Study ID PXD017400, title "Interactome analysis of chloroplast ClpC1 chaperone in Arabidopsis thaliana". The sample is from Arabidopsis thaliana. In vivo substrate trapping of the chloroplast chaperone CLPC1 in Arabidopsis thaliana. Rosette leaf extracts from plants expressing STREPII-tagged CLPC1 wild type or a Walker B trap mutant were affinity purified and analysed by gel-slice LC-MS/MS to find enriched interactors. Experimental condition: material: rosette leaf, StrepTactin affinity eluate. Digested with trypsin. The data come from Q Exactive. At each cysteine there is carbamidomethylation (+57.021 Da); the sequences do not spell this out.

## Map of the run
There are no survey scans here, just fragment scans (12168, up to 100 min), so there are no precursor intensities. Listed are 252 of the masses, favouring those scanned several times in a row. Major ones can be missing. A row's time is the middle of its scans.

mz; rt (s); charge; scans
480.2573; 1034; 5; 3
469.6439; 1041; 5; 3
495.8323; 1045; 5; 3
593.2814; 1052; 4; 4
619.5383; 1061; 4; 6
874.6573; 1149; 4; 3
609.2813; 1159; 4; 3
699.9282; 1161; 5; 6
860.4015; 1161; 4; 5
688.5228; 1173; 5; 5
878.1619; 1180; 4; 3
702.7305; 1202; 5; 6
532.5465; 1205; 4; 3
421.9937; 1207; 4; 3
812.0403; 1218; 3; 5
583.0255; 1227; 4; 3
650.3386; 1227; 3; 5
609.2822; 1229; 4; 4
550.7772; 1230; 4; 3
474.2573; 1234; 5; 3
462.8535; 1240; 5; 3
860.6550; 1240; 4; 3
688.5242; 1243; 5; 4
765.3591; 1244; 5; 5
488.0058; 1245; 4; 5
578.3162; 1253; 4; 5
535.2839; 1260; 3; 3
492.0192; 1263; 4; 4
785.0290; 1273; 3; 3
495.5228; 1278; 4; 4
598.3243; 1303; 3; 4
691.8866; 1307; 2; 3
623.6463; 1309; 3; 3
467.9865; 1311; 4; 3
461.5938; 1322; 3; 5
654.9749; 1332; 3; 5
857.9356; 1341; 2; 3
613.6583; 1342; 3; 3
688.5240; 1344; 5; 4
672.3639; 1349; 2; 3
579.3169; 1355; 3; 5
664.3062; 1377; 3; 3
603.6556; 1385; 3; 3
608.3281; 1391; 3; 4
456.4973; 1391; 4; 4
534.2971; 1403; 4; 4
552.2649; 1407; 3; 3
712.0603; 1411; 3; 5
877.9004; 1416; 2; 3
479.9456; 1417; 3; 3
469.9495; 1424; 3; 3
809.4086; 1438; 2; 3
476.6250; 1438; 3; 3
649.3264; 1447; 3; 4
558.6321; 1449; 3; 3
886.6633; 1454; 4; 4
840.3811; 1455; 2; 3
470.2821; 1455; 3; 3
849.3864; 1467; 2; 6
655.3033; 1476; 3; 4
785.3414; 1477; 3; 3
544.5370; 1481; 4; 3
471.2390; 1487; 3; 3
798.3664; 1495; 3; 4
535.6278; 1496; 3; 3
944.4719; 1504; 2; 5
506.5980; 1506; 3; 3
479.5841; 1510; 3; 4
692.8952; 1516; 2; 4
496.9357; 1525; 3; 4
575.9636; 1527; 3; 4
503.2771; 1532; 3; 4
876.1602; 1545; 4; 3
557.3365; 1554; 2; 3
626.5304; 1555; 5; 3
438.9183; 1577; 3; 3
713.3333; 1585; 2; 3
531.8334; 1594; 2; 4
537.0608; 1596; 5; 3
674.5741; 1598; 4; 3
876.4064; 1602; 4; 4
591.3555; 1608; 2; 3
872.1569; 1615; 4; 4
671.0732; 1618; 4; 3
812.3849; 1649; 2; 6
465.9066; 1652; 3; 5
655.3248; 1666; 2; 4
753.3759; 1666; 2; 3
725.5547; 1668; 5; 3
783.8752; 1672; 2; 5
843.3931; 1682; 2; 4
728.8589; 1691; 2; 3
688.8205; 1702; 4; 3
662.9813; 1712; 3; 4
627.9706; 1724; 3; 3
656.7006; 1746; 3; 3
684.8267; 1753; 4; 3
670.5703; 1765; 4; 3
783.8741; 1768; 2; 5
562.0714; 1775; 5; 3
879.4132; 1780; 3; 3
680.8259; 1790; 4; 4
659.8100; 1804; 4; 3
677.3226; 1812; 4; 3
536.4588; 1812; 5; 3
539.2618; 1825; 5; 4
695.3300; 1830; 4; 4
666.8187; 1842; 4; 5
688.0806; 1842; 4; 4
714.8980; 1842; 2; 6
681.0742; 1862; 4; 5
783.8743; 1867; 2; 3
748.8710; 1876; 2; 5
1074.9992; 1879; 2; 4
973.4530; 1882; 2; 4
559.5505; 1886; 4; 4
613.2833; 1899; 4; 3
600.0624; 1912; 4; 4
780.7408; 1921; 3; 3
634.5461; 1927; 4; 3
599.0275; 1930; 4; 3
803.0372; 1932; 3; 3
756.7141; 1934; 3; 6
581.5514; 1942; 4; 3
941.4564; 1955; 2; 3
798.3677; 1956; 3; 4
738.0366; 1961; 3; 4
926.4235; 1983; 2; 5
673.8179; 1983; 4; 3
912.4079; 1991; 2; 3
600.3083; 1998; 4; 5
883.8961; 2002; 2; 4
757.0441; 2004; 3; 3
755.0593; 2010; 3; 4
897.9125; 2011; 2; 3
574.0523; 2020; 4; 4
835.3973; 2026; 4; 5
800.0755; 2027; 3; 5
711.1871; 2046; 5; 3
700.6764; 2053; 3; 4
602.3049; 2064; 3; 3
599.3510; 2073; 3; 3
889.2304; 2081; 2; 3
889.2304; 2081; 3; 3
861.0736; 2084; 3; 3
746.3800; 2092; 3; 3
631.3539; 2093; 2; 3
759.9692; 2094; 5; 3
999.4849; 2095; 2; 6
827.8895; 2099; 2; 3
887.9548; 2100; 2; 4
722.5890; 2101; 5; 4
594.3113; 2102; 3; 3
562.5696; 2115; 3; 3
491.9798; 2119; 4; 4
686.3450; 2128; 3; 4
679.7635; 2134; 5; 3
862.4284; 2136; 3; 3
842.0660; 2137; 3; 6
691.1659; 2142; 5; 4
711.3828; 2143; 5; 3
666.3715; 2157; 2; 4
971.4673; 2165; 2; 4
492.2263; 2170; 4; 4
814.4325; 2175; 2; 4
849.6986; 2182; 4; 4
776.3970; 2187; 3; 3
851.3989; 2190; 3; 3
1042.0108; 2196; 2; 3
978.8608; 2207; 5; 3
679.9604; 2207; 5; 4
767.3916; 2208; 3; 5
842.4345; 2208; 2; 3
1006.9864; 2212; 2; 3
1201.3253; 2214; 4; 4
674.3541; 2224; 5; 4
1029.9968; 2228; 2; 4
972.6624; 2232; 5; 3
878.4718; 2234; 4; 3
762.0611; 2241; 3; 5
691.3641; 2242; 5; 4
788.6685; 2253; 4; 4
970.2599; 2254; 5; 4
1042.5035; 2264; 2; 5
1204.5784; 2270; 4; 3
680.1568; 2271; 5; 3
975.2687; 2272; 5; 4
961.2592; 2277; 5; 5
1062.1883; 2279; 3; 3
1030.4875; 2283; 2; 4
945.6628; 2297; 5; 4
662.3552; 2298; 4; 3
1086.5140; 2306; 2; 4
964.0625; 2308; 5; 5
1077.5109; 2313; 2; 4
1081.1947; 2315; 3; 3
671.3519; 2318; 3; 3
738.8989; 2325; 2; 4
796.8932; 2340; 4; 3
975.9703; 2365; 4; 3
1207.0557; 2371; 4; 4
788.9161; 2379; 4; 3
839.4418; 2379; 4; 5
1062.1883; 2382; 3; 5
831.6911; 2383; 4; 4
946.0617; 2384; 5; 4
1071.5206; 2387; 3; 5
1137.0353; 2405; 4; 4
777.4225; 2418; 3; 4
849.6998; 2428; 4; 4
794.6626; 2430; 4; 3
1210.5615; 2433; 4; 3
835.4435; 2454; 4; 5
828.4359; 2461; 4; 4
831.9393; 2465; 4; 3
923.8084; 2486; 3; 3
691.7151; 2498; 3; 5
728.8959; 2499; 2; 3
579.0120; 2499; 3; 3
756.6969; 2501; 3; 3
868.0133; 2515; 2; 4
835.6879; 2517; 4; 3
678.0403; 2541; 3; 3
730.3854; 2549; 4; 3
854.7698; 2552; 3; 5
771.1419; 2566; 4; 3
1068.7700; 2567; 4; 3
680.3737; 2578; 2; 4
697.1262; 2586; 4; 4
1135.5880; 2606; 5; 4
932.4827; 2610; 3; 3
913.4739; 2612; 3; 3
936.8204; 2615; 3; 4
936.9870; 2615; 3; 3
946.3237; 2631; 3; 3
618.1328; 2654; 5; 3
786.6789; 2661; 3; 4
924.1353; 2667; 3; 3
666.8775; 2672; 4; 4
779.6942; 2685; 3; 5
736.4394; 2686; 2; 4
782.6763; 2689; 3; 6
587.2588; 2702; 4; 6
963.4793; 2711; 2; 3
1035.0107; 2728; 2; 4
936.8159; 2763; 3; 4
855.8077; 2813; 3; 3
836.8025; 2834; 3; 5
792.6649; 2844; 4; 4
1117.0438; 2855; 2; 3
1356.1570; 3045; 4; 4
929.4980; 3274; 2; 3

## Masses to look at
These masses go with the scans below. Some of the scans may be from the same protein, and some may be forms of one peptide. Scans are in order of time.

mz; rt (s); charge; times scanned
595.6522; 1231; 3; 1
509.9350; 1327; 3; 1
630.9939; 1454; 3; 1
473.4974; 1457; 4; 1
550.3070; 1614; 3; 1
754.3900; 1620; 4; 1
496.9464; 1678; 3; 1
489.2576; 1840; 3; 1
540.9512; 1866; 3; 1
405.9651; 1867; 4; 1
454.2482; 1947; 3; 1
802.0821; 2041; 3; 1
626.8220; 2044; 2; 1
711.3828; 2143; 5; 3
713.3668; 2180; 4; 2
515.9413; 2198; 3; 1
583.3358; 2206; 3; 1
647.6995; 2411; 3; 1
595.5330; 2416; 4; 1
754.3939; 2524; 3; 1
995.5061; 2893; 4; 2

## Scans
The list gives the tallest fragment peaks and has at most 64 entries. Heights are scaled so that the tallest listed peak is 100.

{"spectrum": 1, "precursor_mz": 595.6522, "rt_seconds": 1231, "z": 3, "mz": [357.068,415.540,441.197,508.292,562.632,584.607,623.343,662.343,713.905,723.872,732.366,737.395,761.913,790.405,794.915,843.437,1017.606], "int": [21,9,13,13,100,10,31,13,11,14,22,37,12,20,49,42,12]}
Peak identities:
662.343: y5
790.405: y6 +Q
623.343: y10(2+)
737.395: y12(2+) +EV
794.915: y13(2+) +D
843.437: y14(2+) +P
441.197: b4
Peptide call: VPDEVIDKVQEEKTR, confident, 99%
From: Sm-like protein LSM4 (LSM4, F4K4E3)

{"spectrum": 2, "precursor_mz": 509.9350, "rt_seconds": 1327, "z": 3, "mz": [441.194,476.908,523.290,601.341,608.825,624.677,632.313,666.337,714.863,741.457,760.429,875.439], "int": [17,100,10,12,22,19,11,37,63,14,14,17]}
Compared with scan 1, the neutral mass is about 257.15 Da lighter. Shared peaks include scan 1's b4. Moved by the same mass, divided by the ion's charge: scan 1's y12(2+) to 608.825 (y10(2+) here), y13(2+) to 666.337 (y11(2+) here), y14(2+) to 714.863 (y12(2+) here).
Peak identities:
632.313: y5
760.429: y6 +K
875.439: y7 +D
608.825: y10(2+) +EVI
666.337: y11(2+) +D
714.863: y12(2+) +P
476.908: y12(3+)
441.194: b4
Peptide call: VPDEVIDKVQEEK, confident, 99%
From: Sm-like protein LSM4 (LSM4, F4K4E3)

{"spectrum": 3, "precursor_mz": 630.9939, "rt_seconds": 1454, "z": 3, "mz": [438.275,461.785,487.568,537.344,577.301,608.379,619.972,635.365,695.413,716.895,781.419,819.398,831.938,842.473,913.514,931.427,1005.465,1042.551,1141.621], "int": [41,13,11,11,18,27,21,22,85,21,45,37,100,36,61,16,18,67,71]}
Peak identities:
438.275: y3 +YKK
537.344: y4 +V
608.379: y5 +A
695.413: y6 +S
842.473: y7 +F
913.514: y8 +A
1042.551: y9 +E
1141.621: y10 +V
635.365: y11(2+) +K
716.895: y12(2+) +Y
781.419: y13(2+) +E
831.938: y14(2+) +T
Peptide call: NNTEYKVEAFSAVYKK, confident, 99%
From: Small ribosomal subunit protein eS7z (RPS7A, Q9C514)

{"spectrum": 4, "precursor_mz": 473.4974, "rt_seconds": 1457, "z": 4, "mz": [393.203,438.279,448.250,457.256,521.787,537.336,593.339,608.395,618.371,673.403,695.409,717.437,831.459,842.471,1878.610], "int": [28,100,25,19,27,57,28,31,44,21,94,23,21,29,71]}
The same neutral mass as scan 3, in a different charge state and at about the same time. Recurring here: that scan's y3, y4, y6 and y7.
Peak identities:
438.279: y3 +YKK
537.336: y4 +V
695.409: y6 +SA
842.471: y7 +F
457.256: y8(2+) +A
521.787: y9(2+) +E
448.250: y8-H2O(2+)
Peptide call: NNTEYKVEAFSAVYKK, fairly confident, 90%
From: Small ribosomal subunit protein eS7z (RPS7A, Q9C514)

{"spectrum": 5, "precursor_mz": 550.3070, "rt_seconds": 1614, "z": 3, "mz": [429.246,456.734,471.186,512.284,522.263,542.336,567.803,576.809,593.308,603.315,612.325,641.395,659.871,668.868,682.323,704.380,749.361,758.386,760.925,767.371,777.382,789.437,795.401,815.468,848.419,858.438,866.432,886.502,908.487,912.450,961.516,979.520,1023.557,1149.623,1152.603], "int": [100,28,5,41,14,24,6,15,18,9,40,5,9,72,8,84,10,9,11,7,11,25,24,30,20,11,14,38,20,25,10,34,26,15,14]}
Peak identities:
429.246: y4
542.336: y5 +L
641.395: y6 +V
815.468: y8 +SS
886.502: y9 +A
1023.557: y10 +H
512.284: y10(2+)
1152.603: y11 +E
576.809: y11(2+)
612.325: y12(2+) +A
668.868: y13(2+) +L
704.380: y14(2+) +A
760.925: y15(2+) +L
789.437: y16(2+) +G
567.803: y11-H2O(2+)
603.315: y12-H2O(2+)
659.871: y13-H2O(2+)
Peptide call: AGLALAEHASSVLPANK, confident, 99%
From: Uracil phosphoribosyltransferase, chloroplastic (UPP, Q9M336)

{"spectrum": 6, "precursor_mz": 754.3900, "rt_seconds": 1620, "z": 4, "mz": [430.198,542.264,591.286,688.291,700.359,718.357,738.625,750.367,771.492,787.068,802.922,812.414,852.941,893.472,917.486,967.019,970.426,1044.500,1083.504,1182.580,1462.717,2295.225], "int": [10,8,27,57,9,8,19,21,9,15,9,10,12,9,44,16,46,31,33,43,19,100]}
Peak identities:
1044.500: y9
591.286: y10(2+) +H
1462.717: y13 +API
852.941: y15(2+) +IE
688.291: b6
970.426: b9 +PGQ
1083.504: b10 +I
542.264: b10(2+)
1182.580: b11 +V
812.414: b15(2+)
917.486: b17(2+) +PI
893.472: y8-CH4SO
Peptide call: SREEGEPGQIVKIEAPIHSSNVM[+15.9949]LYSK, fairly confident, 90%
From: Large ribosomal subunit protein uL24c (RPL24, P92959)

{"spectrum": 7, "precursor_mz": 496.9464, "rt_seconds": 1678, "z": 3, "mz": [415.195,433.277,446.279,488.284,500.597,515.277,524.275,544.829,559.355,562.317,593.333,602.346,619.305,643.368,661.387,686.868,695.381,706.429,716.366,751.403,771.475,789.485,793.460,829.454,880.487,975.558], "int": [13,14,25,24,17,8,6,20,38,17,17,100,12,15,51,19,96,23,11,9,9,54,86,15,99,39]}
Peak identities:
433.277: y4
562.317: y5 +E
661.387: y6 +V
789.485: y7 +K
975.558: y8 +W
488.284: y8(2+)
544.829: y9(2+) +L
602.346: y10(2+) +D
695.381: y11(2+) +W
643.368: y6-H2O
771.475: y7-H2O
593.333: y10-H2O(2+)
686.868: y11-NH3(2+)
415.195: WDL internal
Peptide call: VWDLWKVEGTKK, confident, 99%
From: ATP-dependent Clp protease proteolytic subunit 3, chloroplastic (CLPP3, Q9SXJ6)

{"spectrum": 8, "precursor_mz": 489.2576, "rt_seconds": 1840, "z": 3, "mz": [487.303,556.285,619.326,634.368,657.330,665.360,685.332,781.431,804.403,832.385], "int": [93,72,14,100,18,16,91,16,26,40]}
Peak identities:
487.303: y4
634.368: y5 +F
781.431: y6 +F
556.285: b5
685.332: b6 +E
832.385: b7 +F
657.330: a6
804.403: a7
Peptide call: GRLNDEFFAQIR, fairly confident, 90%
From: Dimethylallyl, adenosine tRNA methylthiotransferase (At1g62780, Q8VY70)

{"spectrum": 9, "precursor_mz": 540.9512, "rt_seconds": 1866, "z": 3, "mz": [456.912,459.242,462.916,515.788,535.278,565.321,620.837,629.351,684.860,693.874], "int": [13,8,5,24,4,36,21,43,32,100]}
Peak identities:
459.242: y7(2+)
515.788: y8(2+) +L
565.321: y9(2+) +V
629.351: y10(2+) +Q
693.874: y11(2+) +E
462.916: y11(3+)
620.837: y10-NH3(2+)
535.278: parent-NH3(3+)
Peptide call: SFEQVLKDIDRDR, fairly confident, 90%
From: ATP-dependent Clp protease proteolytic subunit 4, chloroplastic (CLPP4, Q94B60)

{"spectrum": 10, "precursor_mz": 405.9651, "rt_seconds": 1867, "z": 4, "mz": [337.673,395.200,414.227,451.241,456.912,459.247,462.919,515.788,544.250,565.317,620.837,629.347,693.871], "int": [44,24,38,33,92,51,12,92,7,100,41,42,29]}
Same neutral mass as scan 9, at another charge and at about the same time. The peaks in common include scan 9's y7(2+), y8(2+), y9(2+), y10(2+), y11(2+) and y11(3+).
Peak identities:
395.200: y6(2+)
459.247: y7(2+) +K
515.788: y8(2+) +L
565.317: y9(2+) +V
629.347: y10(2+) +Q
693.871: y11(2+) +E
462.919: y11(3+)
544.250: y4-NH3
620.837: y10-NH3(2+)
Peptide call: SFEQVLKDIDRDR, confident, 99%
From: ATP-dependent Clp protease proteolytic subunit 4, chloroplastic (CLPP4, Q94B60)

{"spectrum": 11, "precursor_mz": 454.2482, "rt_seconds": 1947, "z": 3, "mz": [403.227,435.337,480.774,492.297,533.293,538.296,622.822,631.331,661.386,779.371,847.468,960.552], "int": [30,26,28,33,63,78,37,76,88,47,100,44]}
Relative to scan 7, the neutral mass is about 128.09 Da lighter. Shifted by that mass, divided by the ion's charge: scan 7's y6 to 533.293 (y5 here), y7 to 661.386 (y6 here), y8 to 847.468 (y7 here), y9(2+) to 480.774 (y8(2+) here), y10(2+) to 538.296 (y9(2+) here).
Peak identities:
533.293: y5
661.386: y6 +K
847.468: y7 +W
960.552: y8 +L
480.774: y8(2+)
538.296: y9(2+) +D
631.331: y10(2+) +W
622.822: y10-NH3(2+)
Peptide call: VWDLWKVEGTK, confident, 99%
From: ATP-dependent Clp protease proteolytic subunit 3, chloroplastic (CLPP3, Q9SXJ6)

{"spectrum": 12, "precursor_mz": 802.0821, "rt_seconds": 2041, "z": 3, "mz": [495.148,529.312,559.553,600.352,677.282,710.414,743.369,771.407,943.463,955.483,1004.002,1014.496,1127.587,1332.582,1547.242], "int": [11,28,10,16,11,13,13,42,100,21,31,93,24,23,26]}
Peak identities:
529.312: y5
600.352: y6 +A
771.407: y8 +GN
943.463: y10 +GD
1014.496: y11 +A
1127.587: y12 +L
Peptide call: AFPNDYKTIQVLAGDGNAPGSIR, fairly confident, 90%
From: MLP-like protein 423 (MLP423, Q93VR4)

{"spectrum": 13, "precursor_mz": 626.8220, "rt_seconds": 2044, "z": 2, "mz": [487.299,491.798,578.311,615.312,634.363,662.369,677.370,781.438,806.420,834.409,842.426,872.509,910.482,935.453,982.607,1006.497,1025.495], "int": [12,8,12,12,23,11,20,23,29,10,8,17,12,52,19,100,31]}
Against scan 8, the neutral mass is about 213.12 Da lighter. Shared peaks include scan 8's y4, y5 and y6.
Peak identities:
487.299: y4
634.363: y5 +F
781.438: y6 +F
910.482: y7 +E
1025.495: y8 +D
Peptide call: LNDEFFAQIR, confident, 99%
From: Dimethylallyl, adenosine tRNA methylthiotransferase (At1g62780, Q8VY70)

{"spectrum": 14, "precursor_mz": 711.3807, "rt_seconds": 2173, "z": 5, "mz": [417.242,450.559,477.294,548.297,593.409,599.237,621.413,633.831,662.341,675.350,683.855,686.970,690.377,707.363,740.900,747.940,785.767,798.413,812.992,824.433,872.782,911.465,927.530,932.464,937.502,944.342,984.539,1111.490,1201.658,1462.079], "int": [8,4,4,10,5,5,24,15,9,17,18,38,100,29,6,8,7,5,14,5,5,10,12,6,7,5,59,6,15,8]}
Peak identities: no assignments
Peptide call: unknown

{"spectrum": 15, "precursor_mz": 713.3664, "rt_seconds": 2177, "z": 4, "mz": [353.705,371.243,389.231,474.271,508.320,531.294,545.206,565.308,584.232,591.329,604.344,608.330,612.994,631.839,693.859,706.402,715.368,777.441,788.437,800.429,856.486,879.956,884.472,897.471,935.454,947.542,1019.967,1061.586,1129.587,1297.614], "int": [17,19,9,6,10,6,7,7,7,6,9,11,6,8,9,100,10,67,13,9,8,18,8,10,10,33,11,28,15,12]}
Peak identities:
371.243: y3 +PVR
706.402: y6 +PTH
353.705: y6(2+)
777.441: y7 +A
947.542: y9 +GL
474.271: y9(2+)
1061.586: y10 +N
531.294: y10(2+)
591.329: y5-H2O
693.859: y14-NH3(2+)
584.232: b6-H2O
Peptide call: EAADQSLEAYKAAVAAAENGLAPTHPVR, tentative, 60%
From: 14-3-3-like protein GF14 epsilon (GRF10, P48347), if the peptide is right

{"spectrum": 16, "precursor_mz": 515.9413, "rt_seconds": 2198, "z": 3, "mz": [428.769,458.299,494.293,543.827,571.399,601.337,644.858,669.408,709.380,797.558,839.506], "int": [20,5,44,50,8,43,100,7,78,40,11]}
Peak identities:
428.769: y7(2+)
494.293: y8(2+) +M
543.827: y9(2+) +V
601.337: y10(2+) +D
644.858: y11(2+) +S
709.380: y12(2+) +E
669.408: y5-NH3
839.506: y7-NH3
Peptide call: GAESDVMGLLLRER, fairly confident, 90%
From: ATP-dependent Clp protease proteolytic subunit 4, chloroplastic (CLPP4, Q94B60)

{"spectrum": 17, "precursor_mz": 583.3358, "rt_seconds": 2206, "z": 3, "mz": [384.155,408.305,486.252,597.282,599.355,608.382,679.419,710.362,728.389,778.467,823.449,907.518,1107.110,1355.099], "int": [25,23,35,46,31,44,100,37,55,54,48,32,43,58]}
Peak identities:
608.382: y5
679.419: y6 +A
778.467: y7 +V
907.518: y8 +E
486.252: b4
728.389: b6 +EI
597.282: b5-H2O
710.362: b6-H2O
823.449: b7-H2O
Peptide call: ELKDEILEVAGKIYK, fairly confident, 90%
From: Magnesium-chelatase subunit ChlD, chloroplastic (CHLD, Q9SJE1)

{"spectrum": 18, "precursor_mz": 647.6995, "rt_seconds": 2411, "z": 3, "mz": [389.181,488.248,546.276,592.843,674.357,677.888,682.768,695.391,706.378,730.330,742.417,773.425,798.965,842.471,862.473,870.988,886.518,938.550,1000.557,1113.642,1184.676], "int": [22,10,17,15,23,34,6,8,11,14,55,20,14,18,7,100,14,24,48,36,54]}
Peak identities:
674.357: y5
773.425: y6 +V
886.518: y7 +L
1000.557: y8 +N
1113.642: y9 +L
1184.676: y10 +A
592.843: y10(2+)
677.888: y12(2+) +GL
742.417: y13(2+) +E
798.965: y14(2+) +I
842.471: y15(2+) +S
870.988: y16(2+) +G
862.473: y16-NH3(2+)
Peptide call: SIGSIEGLALNLVKDQQR, confident, 99%
From: OVARIAN TUMOR DOMAIN-containing deubiquitinating enzyme 2 (OTU2, Q9LPT6)

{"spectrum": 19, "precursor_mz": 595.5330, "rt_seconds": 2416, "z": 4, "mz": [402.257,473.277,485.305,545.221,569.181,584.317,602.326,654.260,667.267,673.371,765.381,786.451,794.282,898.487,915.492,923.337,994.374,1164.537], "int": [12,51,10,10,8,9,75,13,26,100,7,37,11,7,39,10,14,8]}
Peak identities:
602.326: y5
673.371: y6 +A
786.451: y7 +I
915.492: y8 +E
569.181: b5
923.337: b8 +PQE
994.374: b9 +A
584.317: y5-H2O
Peptide call: NSDIDPQEAQQTLEIAEANLR plus an aluminium ion in place of three protons (+23.958 Da), site not determined, tentative, 40%
From: ATP synthase epsilon chain, chloroplastic (atpE, P09468), if the peptide is right

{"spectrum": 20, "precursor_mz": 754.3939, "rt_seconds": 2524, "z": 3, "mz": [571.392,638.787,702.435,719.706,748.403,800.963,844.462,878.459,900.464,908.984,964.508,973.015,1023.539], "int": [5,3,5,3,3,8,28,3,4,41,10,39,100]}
Peak identities:
571.392: y5
702.435: y6 +M
844.462: y16(2+)
908.984: y17(2+) +E
973.015: y18(2+) +Q
1023.539: y19(2+) +T
900.464: y17-NH3(2+)
964.508: y18-NH3(2+)
Peptide call: SQTQESAIRGAESDVMGLLLR, fairly confident, 90%
From: ATP-dependent Clp protease proteolytic subunit 4, chloroplastic (CLPP4, Q94B60)

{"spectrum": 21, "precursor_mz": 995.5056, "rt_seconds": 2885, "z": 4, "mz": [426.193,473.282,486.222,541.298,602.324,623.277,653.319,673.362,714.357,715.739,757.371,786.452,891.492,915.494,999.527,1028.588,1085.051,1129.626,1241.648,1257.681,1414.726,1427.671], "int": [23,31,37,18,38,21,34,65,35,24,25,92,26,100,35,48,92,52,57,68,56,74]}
Peak identities:
473.282: y4
602.324: y5 +E
673.362: y6 +A
786.452: y7 +I
915.494: y8 +E
1028.588: y9 +L
1129.626: y10 +T
1257.681: y11 +Q
1085.051: b20(2+)
Peptide call: IGNNEITILVNDAEKNSDIDPQEAQQTLEIAEANLR, fairly confident, 90%
From: ATP synthase epsilon chain, chloroplastic (atpE, P09468)

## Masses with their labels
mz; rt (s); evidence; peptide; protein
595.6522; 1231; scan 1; VPDEVIDKVQEEKTR; LSM4
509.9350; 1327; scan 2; VPDEVIDKVQEEK; LSM4
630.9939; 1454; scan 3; NNTEYKVEAFSAVYKK; RPS7A
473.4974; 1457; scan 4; NNTEYKVEAFSAVYKK; RPS7A
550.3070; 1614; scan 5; AGLALAEHASSVLPANK; UPP
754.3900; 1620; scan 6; SREEGEPGQIVKIEAPIHSSNVM[+15.9949]LYSK; RPL24
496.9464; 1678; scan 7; VWDLWKVEGTKK; CLPP3
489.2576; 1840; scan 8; GRLNDEFFAQIR; Dimethylallyl, adenosine tRNA methylthiotransferase (Q8VY70)
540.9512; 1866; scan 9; SFEQVLKDIDRDR; CLPP4
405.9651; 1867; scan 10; SFEQVLKDIDRDR; CLPP4
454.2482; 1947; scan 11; VWDLWKVEGTK; CLPP3
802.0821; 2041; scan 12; AFPNDYKTIQVLAGDGNAPGSIR; MLP423
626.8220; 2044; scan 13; LNDEFFAQIR; Dimethylallyl, adenosine tRNA methylthiotransferase (Q8VY70)
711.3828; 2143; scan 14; unassigned; -
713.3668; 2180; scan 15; EAADQSLEAYKAAVAAAENGLAPTHPVR (uncertain); GRF10, if the peptide is right
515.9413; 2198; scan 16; GAESDVMGLLLRER; CLPP4
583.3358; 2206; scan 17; ELKDEILEVAGKIYK; CHLD
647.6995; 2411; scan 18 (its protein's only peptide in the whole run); SIGSIEGLALNLVKDQQR; OTU2 (rests on one peptide)
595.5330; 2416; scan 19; NSDIDPQEAQQTLEIAEANLR plus an aluminium ion in place of three protons (+23.958 Da), site not determined (only a guess); atpE, if the peptide is right
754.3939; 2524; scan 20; SQTQESAIRGAESDVMGLLLR; CLPP4
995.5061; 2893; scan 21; IGNNEITILVNDAEKNSDIDPQEAQQTLEIAEANLR; atpE

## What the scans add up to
- Scans 1 and 2: 2 peptides of Sm-like protein LSM4 (LSM4, F4K4E3). These scans cover residues 71-85 of its 129 residues.
- Scans 7 and 11: 2 peptides of ATP-dependent Clp protease proteolytic subunit 3, chloroplastic (CLPP3, Q9SXJ6). These scans cover residues 278-289 of its 309 residues.
- Scans 8 and 13: 2 peptides of Dimethylallyl, adenosine tRNA methylthiotransferase (At1g62780, Q8VY70). These scans cover residues 113-124 of its 237 residues.
- Scans 9, 10, 16 and 20: 3 peptides of ATP-dependent Clp protease proteolytic subunit 4, chloroplastic (CLPP4, Q94B60). These scans cover residues 66-88 and 221-233 of its 292 residues.